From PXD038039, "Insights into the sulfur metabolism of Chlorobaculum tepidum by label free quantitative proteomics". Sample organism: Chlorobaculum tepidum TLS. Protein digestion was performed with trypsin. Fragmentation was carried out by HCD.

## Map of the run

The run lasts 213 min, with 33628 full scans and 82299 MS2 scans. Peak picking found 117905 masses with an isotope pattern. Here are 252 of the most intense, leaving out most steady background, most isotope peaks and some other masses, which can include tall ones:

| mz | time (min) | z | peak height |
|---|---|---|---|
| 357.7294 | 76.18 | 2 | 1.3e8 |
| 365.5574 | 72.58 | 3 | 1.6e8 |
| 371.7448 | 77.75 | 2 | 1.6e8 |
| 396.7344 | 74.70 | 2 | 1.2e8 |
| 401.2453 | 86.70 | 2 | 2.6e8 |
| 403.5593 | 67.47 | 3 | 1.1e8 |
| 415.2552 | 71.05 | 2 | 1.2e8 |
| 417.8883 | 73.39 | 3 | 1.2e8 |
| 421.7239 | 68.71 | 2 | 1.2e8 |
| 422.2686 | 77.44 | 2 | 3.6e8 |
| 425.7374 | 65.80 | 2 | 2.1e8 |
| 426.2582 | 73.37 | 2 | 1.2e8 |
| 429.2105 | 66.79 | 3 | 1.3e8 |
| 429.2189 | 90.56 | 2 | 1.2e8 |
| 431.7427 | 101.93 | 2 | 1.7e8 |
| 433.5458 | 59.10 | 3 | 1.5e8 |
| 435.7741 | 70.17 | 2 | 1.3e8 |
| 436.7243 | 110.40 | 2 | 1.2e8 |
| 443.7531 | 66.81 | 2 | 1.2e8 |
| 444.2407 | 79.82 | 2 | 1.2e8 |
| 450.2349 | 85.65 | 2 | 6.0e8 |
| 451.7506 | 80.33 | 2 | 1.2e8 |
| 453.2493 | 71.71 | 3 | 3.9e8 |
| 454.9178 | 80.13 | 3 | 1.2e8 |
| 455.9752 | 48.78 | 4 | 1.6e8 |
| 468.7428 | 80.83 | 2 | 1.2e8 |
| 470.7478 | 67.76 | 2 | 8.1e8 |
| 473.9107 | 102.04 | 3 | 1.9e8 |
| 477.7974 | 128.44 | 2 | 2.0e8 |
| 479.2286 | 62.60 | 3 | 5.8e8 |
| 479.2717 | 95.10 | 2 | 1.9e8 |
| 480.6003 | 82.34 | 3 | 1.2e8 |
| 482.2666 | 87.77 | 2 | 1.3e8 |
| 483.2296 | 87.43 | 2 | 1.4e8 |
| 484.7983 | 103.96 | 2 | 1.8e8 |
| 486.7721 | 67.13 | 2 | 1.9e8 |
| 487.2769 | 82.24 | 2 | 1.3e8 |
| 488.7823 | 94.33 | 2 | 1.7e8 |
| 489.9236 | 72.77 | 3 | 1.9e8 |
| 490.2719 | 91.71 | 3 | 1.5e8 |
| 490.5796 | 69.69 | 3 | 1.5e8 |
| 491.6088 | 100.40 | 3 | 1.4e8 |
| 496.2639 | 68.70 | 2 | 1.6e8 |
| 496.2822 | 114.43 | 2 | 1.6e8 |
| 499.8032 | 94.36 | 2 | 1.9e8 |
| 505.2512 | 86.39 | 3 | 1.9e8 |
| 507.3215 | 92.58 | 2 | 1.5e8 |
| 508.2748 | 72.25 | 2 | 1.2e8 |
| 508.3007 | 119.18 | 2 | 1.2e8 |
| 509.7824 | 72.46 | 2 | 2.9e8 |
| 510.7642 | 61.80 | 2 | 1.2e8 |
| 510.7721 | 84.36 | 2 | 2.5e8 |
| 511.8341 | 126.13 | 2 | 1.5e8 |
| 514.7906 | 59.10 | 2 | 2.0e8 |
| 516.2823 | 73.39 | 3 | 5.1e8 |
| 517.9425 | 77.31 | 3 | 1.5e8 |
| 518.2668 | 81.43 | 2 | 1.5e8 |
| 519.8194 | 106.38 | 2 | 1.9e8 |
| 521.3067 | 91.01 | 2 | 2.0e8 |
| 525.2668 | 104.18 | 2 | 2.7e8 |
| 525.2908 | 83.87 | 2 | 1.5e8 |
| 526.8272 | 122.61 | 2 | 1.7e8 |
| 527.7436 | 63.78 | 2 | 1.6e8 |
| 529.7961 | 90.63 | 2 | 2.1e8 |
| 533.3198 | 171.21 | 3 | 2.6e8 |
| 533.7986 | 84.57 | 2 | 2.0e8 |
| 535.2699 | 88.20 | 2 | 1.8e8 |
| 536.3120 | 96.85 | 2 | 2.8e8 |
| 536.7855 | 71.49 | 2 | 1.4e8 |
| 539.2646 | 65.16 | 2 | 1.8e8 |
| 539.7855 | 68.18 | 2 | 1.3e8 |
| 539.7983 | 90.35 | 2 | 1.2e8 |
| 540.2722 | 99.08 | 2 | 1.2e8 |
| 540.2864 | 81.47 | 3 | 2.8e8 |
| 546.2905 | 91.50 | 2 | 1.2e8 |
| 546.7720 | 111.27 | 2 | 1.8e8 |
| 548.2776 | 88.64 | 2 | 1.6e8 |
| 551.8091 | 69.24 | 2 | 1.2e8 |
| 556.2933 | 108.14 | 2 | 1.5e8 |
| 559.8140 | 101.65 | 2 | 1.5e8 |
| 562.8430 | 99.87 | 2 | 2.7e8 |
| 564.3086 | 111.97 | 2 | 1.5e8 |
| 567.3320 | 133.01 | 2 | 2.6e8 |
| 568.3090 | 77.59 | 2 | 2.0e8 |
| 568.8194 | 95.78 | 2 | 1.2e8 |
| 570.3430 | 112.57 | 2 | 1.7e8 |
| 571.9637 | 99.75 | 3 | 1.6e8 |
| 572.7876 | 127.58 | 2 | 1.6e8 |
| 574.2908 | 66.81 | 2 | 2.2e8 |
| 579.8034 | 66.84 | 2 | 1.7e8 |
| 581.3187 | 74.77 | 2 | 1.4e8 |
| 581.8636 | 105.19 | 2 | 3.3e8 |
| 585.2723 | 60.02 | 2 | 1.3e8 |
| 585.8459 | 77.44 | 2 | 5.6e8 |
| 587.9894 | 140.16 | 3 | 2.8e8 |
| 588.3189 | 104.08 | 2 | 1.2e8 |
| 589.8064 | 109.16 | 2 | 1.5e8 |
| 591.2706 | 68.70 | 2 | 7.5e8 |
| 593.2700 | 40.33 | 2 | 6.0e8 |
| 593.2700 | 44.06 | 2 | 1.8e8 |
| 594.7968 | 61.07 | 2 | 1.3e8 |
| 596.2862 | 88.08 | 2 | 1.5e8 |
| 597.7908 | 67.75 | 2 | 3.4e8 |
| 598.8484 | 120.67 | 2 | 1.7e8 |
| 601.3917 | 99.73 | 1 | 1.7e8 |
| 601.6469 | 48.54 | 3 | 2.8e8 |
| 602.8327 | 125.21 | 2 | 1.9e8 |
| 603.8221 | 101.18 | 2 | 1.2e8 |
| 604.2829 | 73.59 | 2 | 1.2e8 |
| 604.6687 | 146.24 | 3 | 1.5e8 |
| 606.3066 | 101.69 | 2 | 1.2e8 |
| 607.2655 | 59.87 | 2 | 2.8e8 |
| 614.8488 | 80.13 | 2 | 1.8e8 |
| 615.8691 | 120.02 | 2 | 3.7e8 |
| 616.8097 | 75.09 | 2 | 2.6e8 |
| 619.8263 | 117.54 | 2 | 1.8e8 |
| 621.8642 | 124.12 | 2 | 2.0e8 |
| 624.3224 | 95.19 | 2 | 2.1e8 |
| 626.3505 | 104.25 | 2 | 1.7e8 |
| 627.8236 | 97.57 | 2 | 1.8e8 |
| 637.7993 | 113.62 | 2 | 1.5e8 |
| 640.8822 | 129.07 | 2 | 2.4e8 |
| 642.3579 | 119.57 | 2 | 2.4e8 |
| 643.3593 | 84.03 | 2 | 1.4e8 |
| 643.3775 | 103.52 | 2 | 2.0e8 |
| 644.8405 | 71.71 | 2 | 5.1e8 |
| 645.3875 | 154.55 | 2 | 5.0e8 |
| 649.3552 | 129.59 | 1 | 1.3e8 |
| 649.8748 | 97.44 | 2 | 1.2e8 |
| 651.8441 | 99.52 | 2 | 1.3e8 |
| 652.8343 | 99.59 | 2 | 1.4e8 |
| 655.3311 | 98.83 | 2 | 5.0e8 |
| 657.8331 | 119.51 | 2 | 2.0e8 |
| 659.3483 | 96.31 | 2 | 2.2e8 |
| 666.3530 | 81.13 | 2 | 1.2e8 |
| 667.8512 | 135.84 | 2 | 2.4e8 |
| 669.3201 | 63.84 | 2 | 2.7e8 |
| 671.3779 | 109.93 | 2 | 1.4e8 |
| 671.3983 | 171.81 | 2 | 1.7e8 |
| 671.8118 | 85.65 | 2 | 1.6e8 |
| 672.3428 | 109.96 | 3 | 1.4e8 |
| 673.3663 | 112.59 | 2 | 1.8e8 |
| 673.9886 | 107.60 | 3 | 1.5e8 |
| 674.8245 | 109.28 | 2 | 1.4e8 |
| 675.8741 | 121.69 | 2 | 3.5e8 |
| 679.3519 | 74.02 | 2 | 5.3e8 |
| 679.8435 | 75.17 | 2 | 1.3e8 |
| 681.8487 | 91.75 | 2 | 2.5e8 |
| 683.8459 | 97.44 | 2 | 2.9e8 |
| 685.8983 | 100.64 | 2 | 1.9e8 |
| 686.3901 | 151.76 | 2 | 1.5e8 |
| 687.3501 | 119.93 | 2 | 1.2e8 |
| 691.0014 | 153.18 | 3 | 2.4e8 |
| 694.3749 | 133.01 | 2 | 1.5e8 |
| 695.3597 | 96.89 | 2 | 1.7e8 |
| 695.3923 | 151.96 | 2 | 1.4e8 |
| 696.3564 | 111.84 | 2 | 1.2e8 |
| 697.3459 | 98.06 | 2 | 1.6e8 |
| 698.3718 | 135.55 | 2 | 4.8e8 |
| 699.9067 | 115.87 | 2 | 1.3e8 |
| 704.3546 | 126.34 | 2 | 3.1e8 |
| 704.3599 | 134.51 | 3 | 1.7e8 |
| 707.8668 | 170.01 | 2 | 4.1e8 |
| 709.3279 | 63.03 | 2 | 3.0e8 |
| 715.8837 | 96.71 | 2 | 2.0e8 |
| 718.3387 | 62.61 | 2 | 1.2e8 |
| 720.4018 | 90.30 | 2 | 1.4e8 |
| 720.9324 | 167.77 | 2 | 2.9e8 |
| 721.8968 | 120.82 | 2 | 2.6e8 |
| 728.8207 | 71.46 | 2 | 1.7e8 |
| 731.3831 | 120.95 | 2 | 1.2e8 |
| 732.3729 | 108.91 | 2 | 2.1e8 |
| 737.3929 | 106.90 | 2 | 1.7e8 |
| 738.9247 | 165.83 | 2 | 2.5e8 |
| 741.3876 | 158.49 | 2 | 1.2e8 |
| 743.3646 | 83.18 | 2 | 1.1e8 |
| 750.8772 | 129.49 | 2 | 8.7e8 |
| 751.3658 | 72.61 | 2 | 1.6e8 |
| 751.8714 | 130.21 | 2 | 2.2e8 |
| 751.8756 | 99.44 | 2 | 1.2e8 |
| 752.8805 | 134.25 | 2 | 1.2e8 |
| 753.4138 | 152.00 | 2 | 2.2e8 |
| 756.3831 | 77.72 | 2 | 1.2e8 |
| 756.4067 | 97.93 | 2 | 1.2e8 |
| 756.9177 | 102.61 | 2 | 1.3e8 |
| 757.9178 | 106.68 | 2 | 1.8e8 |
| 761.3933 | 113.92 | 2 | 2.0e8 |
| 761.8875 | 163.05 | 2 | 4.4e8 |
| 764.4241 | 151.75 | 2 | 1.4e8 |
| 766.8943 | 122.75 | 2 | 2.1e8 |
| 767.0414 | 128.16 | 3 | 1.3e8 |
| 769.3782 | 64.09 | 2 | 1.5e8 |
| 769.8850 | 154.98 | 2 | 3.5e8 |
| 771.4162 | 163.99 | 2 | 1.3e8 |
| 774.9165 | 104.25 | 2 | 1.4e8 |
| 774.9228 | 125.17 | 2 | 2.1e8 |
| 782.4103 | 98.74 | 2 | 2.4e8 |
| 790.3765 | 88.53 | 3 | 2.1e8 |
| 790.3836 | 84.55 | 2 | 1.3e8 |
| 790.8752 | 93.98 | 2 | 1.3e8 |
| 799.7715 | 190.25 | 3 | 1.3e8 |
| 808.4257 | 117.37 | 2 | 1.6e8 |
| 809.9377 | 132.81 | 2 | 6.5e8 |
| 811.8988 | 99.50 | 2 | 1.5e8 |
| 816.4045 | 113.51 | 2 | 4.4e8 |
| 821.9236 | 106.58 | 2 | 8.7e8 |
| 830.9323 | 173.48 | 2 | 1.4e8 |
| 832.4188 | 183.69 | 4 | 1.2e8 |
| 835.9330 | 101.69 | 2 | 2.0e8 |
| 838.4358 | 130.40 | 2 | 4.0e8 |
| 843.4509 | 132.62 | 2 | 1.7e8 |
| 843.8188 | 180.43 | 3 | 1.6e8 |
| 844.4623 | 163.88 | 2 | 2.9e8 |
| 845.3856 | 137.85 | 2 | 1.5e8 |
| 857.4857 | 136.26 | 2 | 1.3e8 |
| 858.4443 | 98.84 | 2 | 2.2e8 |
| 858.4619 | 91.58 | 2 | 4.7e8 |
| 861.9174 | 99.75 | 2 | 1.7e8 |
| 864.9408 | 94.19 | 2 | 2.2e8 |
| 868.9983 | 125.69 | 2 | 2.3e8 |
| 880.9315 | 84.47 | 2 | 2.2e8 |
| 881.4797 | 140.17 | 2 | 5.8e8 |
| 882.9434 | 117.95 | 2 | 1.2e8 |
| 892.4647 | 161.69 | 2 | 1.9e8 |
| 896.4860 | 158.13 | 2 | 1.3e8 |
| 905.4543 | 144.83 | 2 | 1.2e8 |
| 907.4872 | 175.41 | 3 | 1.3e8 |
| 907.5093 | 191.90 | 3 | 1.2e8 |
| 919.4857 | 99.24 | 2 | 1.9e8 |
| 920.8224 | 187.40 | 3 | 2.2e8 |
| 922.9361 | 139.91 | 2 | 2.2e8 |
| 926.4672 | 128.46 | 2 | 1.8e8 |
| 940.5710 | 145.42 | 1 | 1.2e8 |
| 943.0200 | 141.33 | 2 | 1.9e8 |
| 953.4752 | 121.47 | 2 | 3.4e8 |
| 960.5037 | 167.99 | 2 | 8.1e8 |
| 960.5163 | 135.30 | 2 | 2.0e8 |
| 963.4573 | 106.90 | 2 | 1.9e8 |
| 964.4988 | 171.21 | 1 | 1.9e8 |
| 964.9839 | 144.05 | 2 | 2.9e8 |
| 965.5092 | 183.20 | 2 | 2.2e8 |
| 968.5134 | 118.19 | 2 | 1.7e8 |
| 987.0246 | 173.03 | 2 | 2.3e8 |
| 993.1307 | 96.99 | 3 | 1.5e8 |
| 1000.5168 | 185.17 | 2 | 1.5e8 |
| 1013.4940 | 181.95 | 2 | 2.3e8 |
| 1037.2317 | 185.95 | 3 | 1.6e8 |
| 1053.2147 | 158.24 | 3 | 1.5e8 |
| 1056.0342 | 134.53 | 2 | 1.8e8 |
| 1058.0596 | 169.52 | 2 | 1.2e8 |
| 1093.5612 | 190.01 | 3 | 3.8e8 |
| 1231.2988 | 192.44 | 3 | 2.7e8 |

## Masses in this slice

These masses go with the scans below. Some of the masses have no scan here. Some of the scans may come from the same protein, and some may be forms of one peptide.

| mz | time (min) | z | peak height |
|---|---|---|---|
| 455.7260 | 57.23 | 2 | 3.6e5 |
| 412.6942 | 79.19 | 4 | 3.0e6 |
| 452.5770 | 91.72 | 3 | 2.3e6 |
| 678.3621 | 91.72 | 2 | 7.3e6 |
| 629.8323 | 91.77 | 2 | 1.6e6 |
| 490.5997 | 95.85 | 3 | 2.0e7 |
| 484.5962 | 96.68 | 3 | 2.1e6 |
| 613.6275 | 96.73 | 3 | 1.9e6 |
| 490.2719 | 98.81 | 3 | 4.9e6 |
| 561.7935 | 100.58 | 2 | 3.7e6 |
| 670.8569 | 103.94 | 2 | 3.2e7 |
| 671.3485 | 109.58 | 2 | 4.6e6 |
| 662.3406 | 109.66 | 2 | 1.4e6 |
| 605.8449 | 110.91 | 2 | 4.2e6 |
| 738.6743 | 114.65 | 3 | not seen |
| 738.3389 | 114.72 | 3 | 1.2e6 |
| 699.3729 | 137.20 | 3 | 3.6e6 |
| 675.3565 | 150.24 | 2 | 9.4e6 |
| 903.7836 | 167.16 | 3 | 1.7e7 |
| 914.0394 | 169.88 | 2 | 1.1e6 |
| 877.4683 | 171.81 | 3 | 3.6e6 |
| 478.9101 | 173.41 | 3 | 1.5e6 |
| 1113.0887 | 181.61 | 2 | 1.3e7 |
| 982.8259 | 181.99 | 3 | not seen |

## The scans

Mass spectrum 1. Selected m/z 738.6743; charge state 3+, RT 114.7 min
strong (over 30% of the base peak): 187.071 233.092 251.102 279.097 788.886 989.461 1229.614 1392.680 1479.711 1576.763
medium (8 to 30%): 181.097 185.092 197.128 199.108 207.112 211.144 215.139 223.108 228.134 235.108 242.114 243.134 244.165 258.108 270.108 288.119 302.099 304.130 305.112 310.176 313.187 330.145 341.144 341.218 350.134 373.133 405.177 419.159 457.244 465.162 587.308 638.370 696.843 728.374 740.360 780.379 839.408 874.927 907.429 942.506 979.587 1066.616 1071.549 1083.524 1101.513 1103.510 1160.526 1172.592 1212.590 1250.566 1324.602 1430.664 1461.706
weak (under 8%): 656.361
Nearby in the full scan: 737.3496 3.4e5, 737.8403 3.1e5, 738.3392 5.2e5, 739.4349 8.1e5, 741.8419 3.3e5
Labelled peaks: y_2 = 310.18, y_3 = 457.24, y_5 = 728.37, y_7 = 942.51, y_8 = 1071.55, y_9 = 1172.59, y_10 = 1229.61, y_11 = 1392.68, y_11²⁺ = 696.84, y_12 = 1479.71, y_12²⁺ = 740.36, y_13 = 1576.76, y_13²⁺ = 788.89, y_14²⁺ = 839.41, y_15²⁺ = 874.93, b_2 = 279.10, b_3 = 350.13, b_4 = 465.16, y_10-NH3 = 1212.59, y_12-H2O = 1461.71, y_13-NH3²⁺ = 780.38, a_2 = 251.10, internal-TP-H2O = 181.10, internal-PS = 185.09, internal-DA = 187.07, internal-TL-H2O = 197.13, internal-TP = 199.11, internal-TL = 215.14, internal-ADA = 258.11, internal-DAT-H2O = 270.11, internal-DAT = 288.12, internal-DAD = 302.10, internal-DADA = 373.13, internal-PSYG = 405.18
Call: YDADATPSYGTETLRDFYK via the M+1 peak - 0.99
From: Divinyl chlorophyllide a 8-vinyl-reductase, chloroplastic (CT1063, Q8KDI7)

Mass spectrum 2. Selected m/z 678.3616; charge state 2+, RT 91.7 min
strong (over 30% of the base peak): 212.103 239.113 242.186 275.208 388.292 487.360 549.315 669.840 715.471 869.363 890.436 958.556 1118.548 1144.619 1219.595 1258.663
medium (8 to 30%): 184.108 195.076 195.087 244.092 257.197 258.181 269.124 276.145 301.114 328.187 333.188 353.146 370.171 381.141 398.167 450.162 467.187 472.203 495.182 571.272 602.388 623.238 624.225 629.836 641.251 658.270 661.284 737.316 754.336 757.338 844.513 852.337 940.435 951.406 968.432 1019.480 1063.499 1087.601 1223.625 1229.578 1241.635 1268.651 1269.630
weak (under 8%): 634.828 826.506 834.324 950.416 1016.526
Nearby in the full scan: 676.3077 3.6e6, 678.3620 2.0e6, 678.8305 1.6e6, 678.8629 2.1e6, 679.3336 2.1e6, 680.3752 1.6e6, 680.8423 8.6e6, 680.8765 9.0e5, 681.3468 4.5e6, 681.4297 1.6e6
Labelled peaks: y_2 = 275.21, y_3 = 388.29, y_4 = 487.36, y_5 = 602.39, y_6 = 715.47, y_7 = 844.51, y_8 = 958.56, y_9 = 1087.60, y_10 = 1144.62, y_11 = 1258.66, y_11²⁺ = 629.84, b_2 = 212.10, b_3 = 269.12, b_4 = 398.17, b_6 = 641.25, b_7 = 754.34, b_8 = 869.36, b_9 = 968.43, y_2-H2O = 257.20, y_2-NH3 = 258.18, y_7-H2O = 826.51, y_11-NH3 = 1241.64, b_2-NH3 = 195.08, b_4-NH3 = 381.14, b_5-NH3 = 495.18, b_6-H2O = 623.24, b_6-NH3 = 624.23, b_7-NH3 = 737.32, b_8-NH3 = 852.34, b_9-H2O = 950.42, b_9-NH3 = 951.41, b_10-H2O = 1063.50, a_2 = 184.11, a_4 = 370.17, a_9 = 940.44, internal-LK = 242.19, internal-EN = 244.09, internal-NGE = 301.11, internal-LDV = 328.19, internal-NELD = 472.20
Call: PNGENELDVLKK - 0.99
From: DUF4295 domain-containing protein (CT1041, Q8KDK6)

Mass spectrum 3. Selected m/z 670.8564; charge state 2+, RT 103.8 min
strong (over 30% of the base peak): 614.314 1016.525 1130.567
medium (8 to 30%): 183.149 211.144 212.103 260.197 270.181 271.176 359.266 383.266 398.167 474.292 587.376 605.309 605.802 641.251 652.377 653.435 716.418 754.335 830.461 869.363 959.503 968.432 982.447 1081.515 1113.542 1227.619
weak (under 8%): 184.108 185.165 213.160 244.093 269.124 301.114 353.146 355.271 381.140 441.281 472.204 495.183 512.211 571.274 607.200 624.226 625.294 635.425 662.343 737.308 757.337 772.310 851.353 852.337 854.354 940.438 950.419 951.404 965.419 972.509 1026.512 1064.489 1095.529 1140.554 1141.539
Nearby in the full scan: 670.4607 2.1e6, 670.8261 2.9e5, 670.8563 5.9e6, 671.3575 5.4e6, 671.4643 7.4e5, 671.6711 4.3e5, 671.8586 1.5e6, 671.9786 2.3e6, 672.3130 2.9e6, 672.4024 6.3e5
Labelled peaks: y_2 = 260.20, y_3 = 359.27, y_4 = 474.29, y_5 = 587.38, y_6 = 716.42, y_7 = 830.46, y_8 = 959.50, y_9 = 1016.53, y_10 = 1130.57, y_11 = 1227.62, y_11²⁺ = 614.31, b_2 = 211.14, b_6 = 625.29, b_7 = 754.34, b_9 = 982.45, b_10 = 1081.52, y_10-NH3 = 1113.54, y_11-H2O²⁺ = 605.31, y_11-NH3²⁺ = 605.80, b_7-NH3 = 737.31, b_9-NH3 = 965.42, b_10-NH3 = 1064.49, a_2 = 183.15, precursor-NH3²⁺ = 662.34, internal-PN-CO = 184.11, internal-VL-CO = 185.17, internal-PN = 212.10, internal-VL = 213.16, internal-EN = 244.09, internal-PNG = 269.12, internal-NGE = 301.11, internal-PNGE = 398.17, internal-NELD = 472.20, internal-PNGEN = 512.21, internal-PNGENE = 641.25
Call: IPNGENELDVLK - 0.99
From: DUF4295 domain-containing protein (CT1041, Q8KDK6)

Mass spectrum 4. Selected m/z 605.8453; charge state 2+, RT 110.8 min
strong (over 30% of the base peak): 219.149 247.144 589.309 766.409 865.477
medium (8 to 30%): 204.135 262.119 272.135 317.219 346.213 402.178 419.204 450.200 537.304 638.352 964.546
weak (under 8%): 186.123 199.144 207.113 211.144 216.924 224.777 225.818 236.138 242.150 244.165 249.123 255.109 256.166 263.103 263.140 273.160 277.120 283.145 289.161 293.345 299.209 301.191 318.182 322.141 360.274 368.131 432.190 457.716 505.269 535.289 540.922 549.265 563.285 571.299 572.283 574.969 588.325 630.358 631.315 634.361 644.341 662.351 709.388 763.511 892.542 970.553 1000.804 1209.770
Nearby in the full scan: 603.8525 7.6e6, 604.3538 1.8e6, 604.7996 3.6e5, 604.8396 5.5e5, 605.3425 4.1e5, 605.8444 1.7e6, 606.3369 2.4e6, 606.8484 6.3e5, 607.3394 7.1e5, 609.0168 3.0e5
Labelled peaks: y_2 = 204.14, y_3 = 317.22, y_5 = 537.30, y_6 = 638.35, y_7 = 709.39, y_8 = 766.41, y_9 = 865.48, y_10 = 964.55, b_2 = 247.14, b_3 = 346.21, y_2-H2O = 186.12, y_3-H2O = 299.21, a_2 = 219.15, internal-VV = 199.14, internal-VVG = 256.17, internal-TGY = 322.14
Call: VFVVGATGYIGK - 0.99
From: Divinyl chlorophyllide a 8-vinyl-reductase, chloroplastic (CT1063, Q8KDI7)

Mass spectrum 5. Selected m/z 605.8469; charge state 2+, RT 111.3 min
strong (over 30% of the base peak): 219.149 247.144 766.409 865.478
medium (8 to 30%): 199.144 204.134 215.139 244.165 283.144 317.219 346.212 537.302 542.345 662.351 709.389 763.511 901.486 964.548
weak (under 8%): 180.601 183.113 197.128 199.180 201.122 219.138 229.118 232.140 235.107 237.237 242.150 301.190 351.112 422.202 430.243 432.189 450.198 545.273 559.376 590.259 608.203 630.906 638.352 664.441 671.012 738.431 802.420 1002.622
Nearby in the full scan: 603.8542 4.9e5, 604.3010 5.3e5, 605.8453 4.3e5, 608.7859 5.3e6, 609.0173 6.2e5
Same precursor as scan 4. Recurring here: scan 4's y_2, y_3, y_5, y_6, y_7, y_8, y_9 and y_10.
Labelled peaks: y_2 = 204.13, y_3 = 317.22, y_5 = 537.30, y_6 = 638.35, y_7 = 709.39, y_8 = 766.41, y_9 = 865.48, y_10 = 964.55, b_2 = 247.14, b_3 = 346.21, a_2 = 219.15, internal-VV = 199.14
Call: VFVVGATGYIGK - 0.99
From: Divinyl chlorophyllide a 8-vinyl-reductase, chloroplastic (CT1063, Q8KDI7)

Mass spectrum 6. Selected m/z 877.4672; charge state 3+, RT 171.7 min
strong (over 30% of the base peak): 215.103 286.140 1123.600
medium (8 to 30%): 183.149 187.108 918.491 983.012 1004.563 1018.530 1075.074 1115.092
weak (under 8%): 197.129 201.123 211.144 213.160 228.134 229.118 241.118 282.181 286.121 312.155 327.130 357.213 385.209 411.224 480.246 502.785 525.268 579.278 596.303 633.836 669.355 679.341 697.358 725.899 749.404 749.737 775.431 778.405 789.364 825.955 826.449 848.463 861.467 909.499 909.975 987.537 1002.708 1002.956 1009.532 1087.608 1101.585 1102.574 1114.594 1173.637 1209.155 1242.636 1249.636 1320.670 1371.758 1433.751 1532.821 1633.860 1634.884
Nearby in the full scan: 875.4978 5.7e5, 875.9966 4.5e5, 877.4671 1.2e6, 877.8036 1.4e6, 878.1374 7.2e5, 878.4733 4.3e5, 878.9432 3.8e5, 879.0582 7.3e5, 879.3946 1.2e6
Labelled peaks: y_8 = 848.46, y_9 = 1004.56, y_9²⁺ = 502.79, y_11²⁺ = 633.84, y_12²⁺ = 669.36, y_13²⁺ = 725.90, y_14²⁺ = 775.43, y_15²⁺ = 825.96, y_16²⁺ = 861.47, y_17²⁺ = 918.49, y_18²⁺ = 983.01, y_19²⁺ = 1018.53, y_20²⁺ = 1075.07, y_21²⁺ = 1123.60, b_2 = 215.10, b_3 = 286.14, b_4 = 385.21, y_9-NH3 = 987.54, y_10-H2O = 1101.59, y_10-NH3 = 1102.57, y_11-NH3 = 1249.64, y_12-NH3 = 1320.67, y_13-NH3 = 1433.75, y_14-NH3 = 1532.82, y_15-NH3 = 1633.86, y_17-NH3²⁺ = 909.98, y_19-H2O²⁺ = 1009.53, y_21-H2O²⁺ = 1114.59, y_21-NH3²⁺ = 1115.09, a_2 = 187.11, a_4 = 357.21, internal-PL-CO = 183.15, internal-VP = 197.13, internal-TV = 201.12, internal-PL = 211.14, internal-VL = 213.16, internal-PLA = 282.18, internal-PLAE = 411.22, internal-PLAEN = 525.27, internal-PLAENA = 596.30
Call: DVAVPLAENATVLAFDRPAFGLTSR - 0.99
From: Hydrolase, alpha/beta hydrolase fold family (CT0947, Q8KDU7)

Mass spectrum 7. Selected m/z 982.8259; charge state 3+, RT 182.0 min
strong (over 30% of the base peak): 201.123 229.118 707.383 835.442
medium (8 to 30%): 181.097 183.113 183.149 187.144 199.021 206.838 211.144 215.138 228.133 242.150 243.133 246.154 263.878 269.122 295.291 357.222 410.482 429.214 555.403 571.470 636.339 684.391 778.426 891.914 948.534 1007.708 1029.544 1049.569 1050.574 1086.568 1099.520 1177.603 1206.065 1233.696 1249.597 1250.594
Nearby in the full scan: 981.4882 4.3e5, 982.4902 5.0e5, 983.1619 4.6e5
Labelled peaks: no assignments
Call: no reliable match

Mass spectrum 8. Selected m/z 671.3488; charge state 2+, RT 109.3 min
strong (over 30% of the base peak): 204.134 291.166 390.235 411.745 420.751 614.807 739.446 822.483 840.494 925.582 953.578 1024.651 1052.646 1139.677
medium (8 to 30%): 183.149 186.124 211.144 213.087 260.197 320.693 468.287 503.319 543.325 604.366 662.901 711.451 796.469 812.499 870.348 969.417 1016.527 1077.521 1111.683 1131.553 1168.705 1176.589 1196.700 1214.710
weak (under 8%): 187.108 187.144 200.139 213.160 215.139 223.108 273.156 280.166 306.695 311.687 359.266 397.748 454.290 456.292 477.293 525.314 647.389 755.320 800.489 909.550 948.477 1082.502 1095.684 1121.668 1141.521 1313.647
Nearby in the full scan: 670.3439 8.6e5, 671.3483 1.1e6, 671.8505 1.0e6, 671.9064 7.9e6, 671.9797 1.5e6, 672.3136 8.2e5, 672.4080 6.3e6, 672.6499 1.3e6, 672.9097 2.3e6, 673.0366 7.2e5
Compared with scan 3, this peptide measures about 0.98 Da heavier. Recurring here: that scan's b_2, y_2, y_3 and y_9. Shifted by that mass, divided by the ion's charge: scan 3's b_7 to 755.32, b_10 to 1082.50, y_10 to 1131.55, y_11²⁺ to 614.81.
Labelled peaks: y_2 = 260.20, y_3 = 359.27, y_9 = 1016.53, y_10 = 1131.55, y_11²⁺ = 614.81, b_2 = 211.14, b_7 = 755.32, b_10 = 1082.50, a_2 = 183.15
Call: IPN(+0.98)GENELDVLK - 0.75; or something else - 0.25
From: DUF4295 domain-containing protein (CT1041, Q8KDK6), if the peptide is right

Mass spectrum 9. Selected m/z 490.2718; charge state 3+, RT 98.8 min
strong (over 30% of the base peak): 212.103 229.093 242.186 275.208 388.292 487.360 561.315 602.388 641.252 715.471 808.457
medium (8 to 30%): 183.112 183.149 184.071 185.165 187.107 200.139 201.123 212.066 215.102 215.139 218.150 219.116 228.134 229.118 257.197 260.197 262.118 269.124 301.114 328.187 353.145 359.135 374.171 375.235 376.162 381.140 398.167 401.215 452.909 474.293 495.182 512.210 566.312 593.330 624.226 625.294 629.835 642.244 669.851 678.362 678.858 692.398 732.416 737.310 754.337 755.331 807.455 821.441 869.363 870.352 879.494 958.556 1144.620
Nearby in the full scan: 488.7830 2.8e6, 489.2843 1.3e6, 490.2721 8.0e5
Against scan 2, the neutral mass is about 113.08 Da heavier. Shared peaks include that scan's y_2, y_3, y_4, y_5, y_6, y_8, y_10 and y_11²⁺. Shifted by that mass: that scan's b_6 to 754.34 (b_7 here).
Labelled peaks: y_2 = 275.21, y_3 = 388.29, y_4 = 487.36, y_5 = 602.39, y_6 = 715.47, y_8 = 958.56, y_10 = 1144.62, y_11²⁺ = 629.84, y_12²⁺ = 678.36, b_6 = 625.29, b_7 = 754.34, y_2-H2O = 257.20, y_12-NH3²⁺ = 669.85, b_7-NH3 = 737.31, a_2 = 183.15, internal-PNG = 269.12, internal-NGE = 301.11, internal-LDV = 328.19, internal-PNGE = 398.17, internal-PNGEN = 512.21, internal-PNGENE = 641.25, y_12²⁺ isotope = 678.86
Call: IPNGENELDVLKK - 0.99
From: DUF4295 domain-containing protein (CT1041, Q8KDK6)

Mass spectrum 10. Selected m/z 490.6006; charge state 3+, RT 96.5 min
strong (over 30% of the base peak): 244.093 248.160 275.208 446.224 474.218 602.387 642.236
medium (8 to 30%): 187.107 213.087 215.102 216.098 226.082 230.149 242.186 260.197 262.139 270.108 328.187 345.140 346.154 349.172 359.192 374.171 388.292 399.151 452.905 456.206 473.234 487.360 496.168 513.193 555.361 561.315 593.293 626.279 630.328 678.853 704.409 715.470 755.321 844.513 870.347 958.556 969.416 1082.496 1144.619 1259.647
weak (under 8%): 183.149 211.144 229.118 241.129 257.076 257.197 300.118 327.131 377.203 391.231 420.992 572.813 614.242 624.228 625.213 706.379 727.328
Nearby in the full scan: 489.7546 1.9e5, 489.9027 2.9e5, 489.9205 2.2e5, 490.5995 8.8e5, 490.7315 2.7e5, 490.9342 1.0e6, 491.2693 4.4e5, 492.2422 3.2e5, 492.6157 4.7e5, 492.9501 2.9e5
Compared with scan 9, this peptide measures about 0.99 Da heavier. Shared peaks include scan 9's y_2, y_3, y_4, y_5, y_6, y_8 and y_10. Moved by the same mass, divided by the ion's charge: scan 9's b_6 to 626.28, b_7 to 755.32, y_11²⁺ to 630.33, y_12²⁺ to 678.85.
Labelled peaks: y_2 = 275.21, y_3 = 388.29, y_4 = 487.36, y_5 = 602.39, y_6 = 715.47, y_7 = 844.51, y_8 = 958.56, y_10 = 1144.62, y_10²⁺ = 572.81, y_11 = 1259.65, y_11²⁺ = 630.33, y_12²⁺ = 678.85, y_12³⁺ = 452.91, b_2 = 211.14, b_6 = 626.28, b_7 = 755.32, b_10 = 1082.50, y_2-H2O = 257.20, a_2 = 183.15, a_7 = 727.33, internal-PN(+0.98)G = 270.11, internal-LDV = 328.19, internal-PN(+0.98)GE = 399.15, internal-PN(+0.98)GEN = 513.19, internal-PN(+0.98)GENE = 642.24
Call: IPN(+0.98)GENELDVLKK - 0.99
From: DUF4295 domain-containing protein (CT1041, Q8KDK6)

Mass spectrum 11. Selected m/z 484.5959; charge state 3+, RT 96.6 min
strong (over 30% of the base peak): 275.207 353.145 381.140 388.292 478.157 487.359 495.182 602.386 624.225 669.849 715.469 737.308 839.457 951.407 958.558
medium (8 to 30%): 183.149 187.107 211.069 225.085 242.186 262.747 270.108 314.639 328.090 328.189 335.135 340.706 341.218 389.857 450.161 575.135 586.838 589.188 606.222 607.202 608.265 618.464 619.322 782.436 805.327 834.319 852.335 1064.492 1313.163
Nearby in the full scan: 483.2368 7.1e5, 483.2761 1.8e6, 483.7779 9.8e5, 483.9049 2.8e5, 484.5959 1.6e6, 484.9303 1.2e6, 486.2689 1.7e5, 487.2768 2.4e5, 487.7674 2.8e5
Compared with scan 9, the neutral mass is about 17.03 Da lighter. The peaks in common include scan 9's y_2, y_3, y_4, y_5, y_6 and y_8. Shifted by that mass, divided by the ion's charge: scan 9's b_6 to 608.27, b_7 to 737.31, y_12²⁺ to 669.85.
Labelled peaks: y_2 = 275.21, y_3 = 388.29, y_4 = 487.36, y_5 = 602.39, y_6 = 715.47, y_8 = 958.56, y_12²⁺ = 669.85, b_6 = 608.27, b_7 = 737.31, b_10 = 1064.49, a_2 = 183.15, internal-LDV = 328.19, internal-PN(-17.03)GE = 381.14, internal-PN(-17.03)GEN = 495.18, internal-PN(-17.03)GENE = 624.23
Call: IPN(-17.03)GENELDVLKK - 0.65; or something else - 0.35
From: DUF4295 domain-containing protein (CT1041, Q8KDK6), if the peptide is right

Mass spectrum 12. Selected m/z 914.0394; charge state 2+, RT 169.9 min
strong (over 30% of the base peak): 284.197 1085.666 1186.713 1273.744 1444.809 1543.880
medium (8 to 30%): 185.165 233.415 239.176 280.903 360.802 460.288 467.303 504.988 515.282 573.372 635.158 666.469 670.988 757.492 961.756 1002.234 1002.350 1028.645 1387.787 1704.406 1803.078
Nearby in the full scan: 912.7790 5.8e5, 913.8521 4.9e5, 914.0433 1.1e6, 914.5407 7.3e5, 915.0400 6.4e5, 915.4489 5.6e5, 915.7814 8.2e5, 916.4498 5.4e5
Labelled peaks: y_4 = 460.29, y_5 = 573.37, y_7 = 757.49, y_10 = 1028.65, y_11 = 1085.67, y_12 = 1186.71, y_13 = 1273.74, y_14 = 1387.79, y_15 = 1444.81, y_16 = 1543.88, b_3 = 284.20
Call: AVIVGNSTGGTLALLTALR - 0.99
From: Hydrolase, alpha/beta hydrolase fold family (CT0947, Q8KDU7)

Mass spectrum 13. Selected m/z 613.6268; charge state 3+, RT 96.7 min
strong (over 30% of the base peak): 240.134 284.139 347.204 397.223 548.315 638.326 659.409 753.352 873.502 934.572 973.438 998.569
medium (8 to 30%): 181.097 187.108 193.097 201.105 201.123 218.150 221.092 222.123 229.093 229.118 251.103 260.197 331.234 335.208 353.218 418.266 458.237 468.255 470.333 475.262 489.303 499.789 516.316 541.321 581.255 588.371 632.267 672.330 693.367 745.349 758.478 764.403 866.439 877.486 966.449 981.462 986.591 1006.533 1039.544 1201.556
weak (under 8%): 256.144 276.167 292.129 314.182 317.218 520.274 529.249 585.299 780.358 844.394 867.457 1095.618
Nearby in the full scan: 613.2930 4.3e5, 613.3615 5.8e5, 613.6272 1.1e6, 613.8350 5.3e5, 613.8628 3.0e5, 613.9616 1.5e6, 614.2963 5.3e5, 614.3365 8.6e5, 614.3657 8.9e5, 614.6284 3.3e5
Labelled peaks: y_2 = 276.17, y_3 = 347.20, y_4 = 475.26, y_5 = 638.33, y_6 = 753.35, y_7 = 866.44, y_8 = 981.46, b_3 = 229.09, b_6 = 585.30, b_7 = 672.33, b_9 = 973.44, b_11 = 1201.56, y_4-NH3 = 458.24
Call: NGGIKDSWDIDYQATR - 0.99
From: Divinyl chlorophyllide a 8-vinyl-reductase, chloroplastic (CT1063, Q8KDI7)

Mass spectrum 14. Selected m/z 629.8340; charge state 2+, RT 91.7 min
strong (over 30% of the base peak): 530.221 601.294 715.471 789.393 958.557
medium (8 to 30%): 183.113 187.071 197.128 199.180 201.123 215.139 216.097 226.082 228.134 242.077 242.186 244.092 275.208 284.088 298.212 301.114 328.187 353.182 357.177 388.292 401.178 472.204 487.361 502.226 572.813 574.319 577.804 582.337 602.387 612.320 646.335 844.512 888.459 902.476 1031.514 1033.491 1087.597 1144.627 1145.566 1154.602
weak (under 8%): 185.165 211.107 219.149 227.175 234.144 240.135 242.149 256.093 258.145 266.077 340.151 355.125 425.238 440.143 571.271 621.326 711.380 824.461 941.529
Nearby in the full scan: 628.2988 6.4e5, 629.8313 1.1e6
Compared with scan 2, this peptide measures about 97.06 Da lighter. Recurring here: that scan's y_3, y_4, y_5, y_6, y_7, y_8, y_9 and y_10. Shifted by that mass: scan 2's b_4 to 301.11 (b_3 here).
Labelled peaks: y_2 = 275.21, y_3 = 388.29, y_4 = 487.36, y_5 = 602.39, y_6 = 715.47, y_7 = 844.51, y_8 = 958.56, y_9 = 1087.60, y_10 = 1144.63, y_10²⁺ = 572.81, b_3 = 301.11, y_8-NH3 = 941.53, b_3-NH3 = 284.09, precursor-NH3²⁺ = 621.33, internal-LDV = 328.19, internal-NEL = 357.18, internal-NELD = 472.20
Call: NGENELDVLKK - 0.99
From: DUF4295 domain-containing protein (CT1041, Q8KDK6)

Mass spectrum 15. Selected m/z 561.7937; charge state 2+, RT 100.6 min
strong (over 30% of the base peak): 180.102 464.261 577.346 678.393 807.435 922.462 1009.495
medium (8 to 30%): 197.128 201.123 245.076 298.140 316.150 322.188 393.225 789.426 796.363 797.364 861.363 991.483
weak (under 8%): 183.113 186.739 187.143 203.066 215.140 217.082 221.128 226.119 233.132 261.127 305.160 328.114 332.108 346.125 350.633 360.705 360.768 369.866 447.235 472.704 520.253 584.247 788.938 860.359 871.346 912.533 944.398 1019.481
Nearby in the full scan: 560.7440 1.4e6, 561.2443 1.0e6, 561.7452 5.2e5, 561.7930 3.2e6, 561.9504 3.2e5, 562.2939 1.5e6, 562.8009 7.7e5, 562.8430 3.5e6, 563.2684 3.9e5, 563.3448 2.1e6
Labelled peaks: y_2 = 322.19, y_3 = 393.23, y_4 = 464.26, y_5 = 577.35, y_6 = 678.39, y_7 = 807.44, y_8 = 922.46, y_9 = 1009.50, b_2 = 201.12, b_3 = 316.15, y_2-NH3 = 305.16, y_4-NH3 = 447.24, y_7-H2O = 789.43, y_9-H2O = 991.48, b_2-H2O = 183.11, b_3-H2O = 298.14, internal-TL-CO = 187.14, internal-TL-H2O = 197.13, internal-SD = 203.07, internal-TL = 215.14, internal-DE-CO = 217.08, internal-DE = 245.08, internal-DET-H2O = 328.11, internal-SDE = 332.11, internal-DET = 346.13
Call: LSDETLAAFR - 0.99
From: Hydrolase, alpha/beta hydrolase fold family (CT0947, Q8KDU7)

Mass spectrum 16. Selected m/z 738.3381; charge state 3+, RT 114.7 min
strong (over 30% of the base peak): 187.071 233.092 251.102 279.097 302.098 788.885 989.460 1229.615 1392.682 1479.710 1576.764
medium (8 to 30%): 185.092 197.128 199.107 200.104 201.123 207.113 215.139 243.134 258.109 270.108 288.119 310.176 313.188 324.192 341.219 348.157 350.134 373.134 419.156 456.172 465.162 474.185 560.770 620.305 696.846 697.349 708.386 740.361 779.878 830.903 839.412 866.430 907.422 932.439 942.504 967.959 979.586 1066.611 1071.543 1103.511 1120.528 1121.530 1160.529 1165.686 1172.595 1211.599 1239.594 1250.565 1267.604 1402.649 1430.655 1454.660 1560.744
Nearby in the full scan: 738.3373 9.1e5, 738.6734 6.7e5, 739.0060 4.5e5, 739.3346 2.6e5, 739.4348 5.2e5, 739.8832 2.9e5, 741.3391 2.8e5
Labelled peaks: y_2 = 310.18, y_7 = 942.50, y_8 = 1071.54, y_9 = 1172.60, y_10 = 1229.62, y_11 = 1392.68, y_11²⁺ = 696.85, y_12 = 1479.71, y_12²⁺ = 740.36, y_13 = 1576.76, y_13²⁺ = 788.89, y_14²⁺ = 839.41, y_16²⁺ = 932.44, y_17²⁺ = 967.96, b_2 = 279.10, b_3 = 350.13, b_4 = 465.16, y_10-H2O = 1211.60, y_13-H2O²⁺ = 779.88, y_14-NH3²⁺ = 830.90, a_2 = 251.10, internal-PS = 185.09, internal-DA = 187.07, internal-TL-H2O = 197.13, internal-TP = 199.11, internal-TL = 215.14, internal-ADA = 258.11, internal-DAT-H2O = 270.11, internal-DAT = 288.12, internal-DAD = 302.10, internal-PSY = 348.16, internal-DADA = 373.13, y_11²⁺ isotope = 697.35
Call: YDADATPSYGTETLRDFYK - 0.99
From: Divinyl chlorophyllide a 8-vinyl-reductase, chloroplastic (CT1063, Q8KDI7)

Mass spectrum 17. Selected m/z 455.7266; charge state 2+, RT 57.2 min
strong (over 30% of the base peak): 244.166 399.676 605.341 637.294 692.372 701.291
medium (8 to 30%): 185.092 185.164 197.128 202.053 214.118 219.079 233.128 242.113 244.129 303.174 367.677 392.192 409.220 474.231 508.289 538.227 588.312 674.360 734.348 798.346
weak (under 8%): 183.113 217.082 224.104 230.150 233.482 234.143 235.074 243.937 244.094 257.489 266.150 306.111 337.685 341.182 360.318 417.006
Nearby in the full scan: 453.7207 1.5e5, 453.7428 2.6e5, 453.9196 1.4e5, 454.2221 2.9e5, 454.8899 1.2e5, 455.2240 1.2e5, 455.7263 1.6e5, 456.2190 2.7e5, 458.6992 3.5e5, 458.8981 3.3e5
Labelled peaks: y_3 = 409.22, y_4 = 508.29, y_5 = 605.34, y_5²⁺ = 303.17, y_6 = 692.37, b_2 = 219.08, b_3 = 306.11, y_3-NH3 = 392.19, y_5-NH3 = 588.31, y_6-H2O = 674.36, y_6-H2O²⁺ = 337.69, b_3-CH4SO = 242.11
Call: AM(+15.99)SPVFSR - 0.99
From: Hydrolase, alpha/beta hydrolase fold family (CT0947, Q8KDU7)

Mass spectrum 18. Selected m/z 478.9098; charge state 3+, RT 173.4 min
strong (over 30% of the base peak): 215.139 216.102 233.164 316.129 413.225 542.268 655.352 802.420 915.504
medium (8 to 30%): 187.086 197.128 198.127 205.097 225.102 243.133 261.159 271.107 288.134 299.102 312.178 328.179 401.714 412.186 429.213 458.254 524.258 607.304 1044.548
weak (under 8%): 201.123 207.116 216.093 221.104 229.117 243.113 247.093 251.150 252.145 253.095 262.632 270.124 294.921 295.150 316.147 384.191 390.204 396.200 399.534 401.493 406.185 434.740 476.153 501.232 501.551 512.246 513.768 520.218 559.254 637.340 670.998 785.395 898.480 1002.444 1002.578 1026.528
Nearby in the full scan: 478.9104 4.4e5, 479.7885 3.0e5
Labelled peaks: y_2 = 312.18, y_3 = 413.23, y_3²⁺ = 207.12, y_4 = 542.27, y_5 = 655.35, y_5²⁺ = 328.18, y_6 = 802.42, y_6²⁺ = 401.71, y_7 = 915.50, y_7²⁺ = 458.25, y_8 = 1044.55, b_2 = 205.10, b_4 = 520.22, y_2-NH3 = 295.15, y_3-NH3 = 396.20, y_4-H2O = 524.26, y_4-H2O²⁺ = 262.63, y_5-H2O = 637.34, y_6-NH3 = 785.40, y_7-NH3 = 898.48, y_8-H2O = 1026.53, y_8-H2O²⁺ = 513.77, y_9-NH3²⁺ = 607.30, b_2-H2O = 187.09, internal-EL-CO = 215.14, internal-LF-CO = 233.16, internal-EL = 243.13, internal-LF = 261.16, internal-WE-CO = 288.13, internal-WE = 316.13, internal-ELF = 390.20, internal-WEL = 429.21
Call: GFWELFLETHR - 0.99
From: Hydrolase, alpha/beta hydrolase fold family (CT0947, Q8KDU7)

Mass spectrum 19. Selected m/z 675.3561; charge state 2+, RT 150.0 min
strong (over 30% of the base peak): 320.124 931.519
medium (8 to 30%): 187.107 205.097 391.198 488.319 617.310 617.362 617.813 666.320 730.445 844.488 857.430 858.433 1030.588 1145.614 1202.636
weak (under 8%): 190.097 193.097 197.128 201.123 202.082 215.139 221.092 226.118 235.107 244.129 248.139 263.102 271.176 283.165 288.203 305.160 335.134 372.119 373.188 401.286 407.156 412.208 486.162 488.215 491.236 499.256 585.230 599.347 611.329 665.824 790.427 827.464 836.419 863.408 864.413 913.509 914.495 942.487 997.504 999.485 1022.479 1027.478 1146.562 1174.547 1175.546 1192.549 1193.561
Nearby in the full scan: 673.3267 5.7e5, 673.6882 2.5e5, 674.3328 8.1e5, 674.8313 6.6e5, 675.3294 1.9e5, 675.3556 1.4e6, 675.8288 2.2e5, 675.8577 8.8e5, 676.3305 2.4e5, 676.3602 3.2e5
Labelled peaks: y_2 = 288.20, y_3 = 401.29, y_4 = 488.32, y_5 = 617.36, y_6 = 730.45, y_7 = 844.49, y_8 = 931.52, y_9 = 1030.59, y_10 = 1145.61, y_11 = 1202.64, b_2 = 205.10, b_3 = 320.12, y_2-NH3 = 271.18, y_5-H2O = 599.35, y_7-NH3 = 827.46, y_8-H2O = 913.51, y_8-NH3 = 914.50, b_5-H2O = 488.22, internal-VS = 187.11, internal-SL = 201.12, internal-SN = 202.08
Call: FGDVSNLESLLR - 0.99
From: Divinyl chlorophyllide a 8-vinyl-reductase, chloroplastic (CT1063, Q8KDI7)

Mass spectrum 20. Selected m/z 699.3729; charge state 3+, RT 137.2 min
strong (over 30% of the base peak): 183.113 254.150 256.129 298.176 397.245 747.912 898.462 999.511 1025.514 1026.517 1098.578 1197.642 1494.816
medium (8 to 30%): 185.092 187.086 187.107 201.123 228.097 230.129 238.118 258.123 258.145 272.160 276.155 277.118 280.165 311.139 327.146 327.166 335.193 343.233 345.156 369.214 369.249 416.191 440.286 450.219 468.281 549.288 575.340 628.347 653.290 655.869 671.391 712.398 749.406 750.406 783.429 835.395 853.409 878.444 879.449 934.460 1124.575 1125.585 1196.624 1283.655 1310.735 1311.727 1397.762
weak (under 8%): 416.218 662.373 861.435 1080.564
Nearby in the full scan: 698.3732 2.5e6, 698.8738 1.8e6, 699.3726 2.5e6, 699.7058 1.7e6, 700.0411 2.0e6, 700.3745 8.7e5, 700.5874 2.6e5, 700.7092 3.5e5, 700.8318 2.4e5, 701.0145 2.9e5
Labelled peaks: y_5 = 575.34, y_6 = 712.40, y_8 = 898.46, y_9 = 999.51, y_10 = 1098.58, y_11 = 1197.64, y_12 = 1310.74, y_12²⁺ = 655.87, y_13 = 1397.76, y_14 = 1494.82, y_14²⁺ = 747.91, y_15²⁺ = 783.43, b_2 = 187.11, y_10-H2O = 1080.56, b_3-H2O = 256.13, b_4-H2O = 327.17, internal-VTG = 258.15, internal-PSL-H2O = 280.17, internal-PSL = 298.18, internal-SAW-H2O = 327.15, internal-SAW = 345.16, internal-APSL = 369.21, internal-PSLV = 397.25, internal-SAWA = 416.19, y_12 isotope = 1311.73
Call: VSSAWAPSLVVTGEHDLTVK - 0.99
From: Hydrolase, alpha/beta hydrolase fold family (CT0947, Q8KDU7)
Looks chimeric with: ISAVFESIVDSTK/2 at m/z 698.37, with b_2 = 201.12, b_3 = 272.16, y_3 = 335.19, y_4 = 450.22, y_5 = 549.29, y_6 = 662.37, y_7 = 749.41, y_8 = 878.44, y_9 = 1025.51, y_10 = 1124.58

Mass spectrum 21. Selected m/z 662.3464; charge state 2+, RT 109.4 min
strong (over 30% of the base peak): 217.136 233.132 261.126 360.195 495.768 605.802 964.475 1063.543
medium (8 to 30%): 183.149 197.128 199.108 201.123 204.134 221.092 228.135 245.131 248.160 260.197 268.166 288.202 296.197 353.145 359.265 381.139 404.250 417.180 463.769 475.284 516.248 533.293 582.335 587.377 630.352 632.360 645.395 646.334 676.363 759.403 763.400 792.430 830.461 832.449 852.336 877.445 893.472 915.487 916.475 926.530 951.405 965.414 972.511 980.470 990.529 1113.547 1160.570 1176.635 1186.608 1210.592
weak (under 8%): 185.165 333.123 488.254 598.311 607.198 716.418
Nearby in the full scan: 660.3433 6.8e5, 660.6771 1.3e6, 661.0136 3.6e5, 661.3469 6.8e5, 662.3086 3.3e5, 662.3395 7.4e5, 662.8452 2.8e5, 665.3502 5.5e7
Labelled peaks: y_2 = 260.20, y_3 = 359.27, y_5 = 587.38, y_6 = 716.42, y_7 = 830.46, y_10 = 1113.55, y_11 = 1210.59, y_11²⁺ = 605.80, b_9 = 965.41, a_2 = 183.15
Call: IPN(-17.03)GENELDVLK - 0.35; or YGIPTM(+15.99)AVTAVGK - 0.10; or something else - 0.55
More than one sequence is compatible with the scan.
From: DUF4295 domain-containing protein (CT1041, Q8KDK6), if the peptide is right

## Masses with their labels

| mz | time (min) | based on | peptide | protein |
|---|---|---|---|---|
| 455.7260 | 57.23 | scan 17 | AM(+15.99)SPVFSR | Hydrolase, alpha/beta hydrolase fold family (Q8KDU7) |
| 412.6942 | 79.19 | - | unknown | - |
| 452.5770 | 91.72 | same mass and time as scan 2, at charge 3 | PNGENELDVLKK | DUF4295 domain-containing protein (Q8KDK6) |
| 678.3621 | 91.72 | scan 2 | PNGENELDVLKK | DUF4295 domain-containing protein (Q8KDK6) |
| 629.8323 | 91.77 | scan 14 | NGENELDVLKK | DUF4295 domain-containing protein (Q8KDK6) |
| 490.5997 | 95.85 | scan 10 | IPN(+0.98)GENELDVLKK | DUF4295 domain-containing protein (Q8KDK6) |
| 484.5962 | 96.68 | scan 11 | IPN(-17.03)GENELDVLKK (uncertain) | DUF4295 domain-containing protein (Q8KDK6), if the peptide is right |
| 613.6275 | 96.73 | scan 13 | NGGIKDSWDIDYQATR | Divinyl chlorophyllide a 8-vinyl-reductase, chloroplastic (Q8KDI7) |
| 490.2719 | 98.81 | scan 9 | IPNGENELDVLKK | DUF4295 domain-containing protein (Q8KDK6) |
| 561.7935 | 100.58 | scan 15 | LSDETLAAFR | Hydrolase, alpha/beta hydrolase fold family (Q8KDU7) |
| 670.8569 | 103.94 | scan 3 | IPNGENELDVLK | DUF4295 domain-containing protein (Q8KDK6) |
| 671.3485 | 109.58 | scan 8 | IPN(+0.98)GENELDVLK (uncertain) | DUF4295 domain-containing protein (Q8KDK6), if the peptide is right |
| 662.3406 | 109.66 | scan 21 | IPN(-17.03)GENELDVLK (only a guess) | DUF4295 domain-containing protein (Q8KDK6), if the peptide is right |
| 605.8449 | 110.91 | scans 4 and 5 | VFVVGATGYIGK | Divinyl chlorophyllide a 8-vinyl-reductase, chloroplastic (Q8KDI7) |
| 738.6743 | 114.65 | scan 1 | YDADATPSYGTETLRDFYK via the M+1 peak | Divinyl chlorophyllide a 8-vinyl-reductase, chloroplastic (Q8KDI7) |
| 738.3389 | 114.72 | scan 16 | YDADATPSYGTETLRDFYK | Divinyl chlorophyllide a 8-vinyl-reductase, chloroplastic (Q8KDI7) |
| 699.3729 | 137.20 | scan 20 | VSSAWAPSLVVTGEHDLTVK | Hydrolase, alpha/beta hydrolase fold family (Q8KDU7) |
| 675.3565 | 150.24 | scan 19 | FGDVSNLESLLR | Divinyl chlorophyllide a 8-vinyl-reductase, chloroplastic (Q8KDI7) |
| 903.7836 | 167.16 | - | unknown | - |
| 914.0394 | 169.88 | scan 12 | AVIVGNSTGGTLALLTALR | Hydrolase, alpha/beta hydrolase fold family (Q8KDU7) |
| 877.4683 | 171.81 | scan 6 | DVAVPLAENATVLAFDRPAFGLTSR | Hydrolase, alpha/beta hydrolase fold family (Q8KDU7) |
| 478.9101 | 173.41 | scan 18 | GFWELFLETHR | Hydrolase, alpha/beta hydrolase fold family (Q8KDU7) |
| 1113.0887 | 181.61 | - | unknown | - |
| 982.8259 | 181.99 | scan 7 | unknown | - |

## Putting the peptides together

- Scans 1, 4, 5, 13, 16 and 19: 4 peptides of Divinyl chlorophyllide a 8-vinyl-reductase, chloroplastic (CT1063, Q8KDI7). These scans cover residues 19-30, 73-84, 103-118 and 308-326 of its 344 residues.
- Scans 2, 3, 9, 10 and 14: 4 peptides of DUF4295 domain-containing protein (CT1041, Q8KDK6). These scans cover residues 44-56 of its 63 residues. Scans 8, 11 and 21 may belong here too.
- Scans 6, 12, 15, 17, 18 and 20: 6 peptides of Hydrolase, alpha/beta hydrolase fold family (CT0947, Q8KDU7). These scans cover residues 54-78, 110-128, 162-169, 193-202, 213-223 and 230-249 of its 295 residues.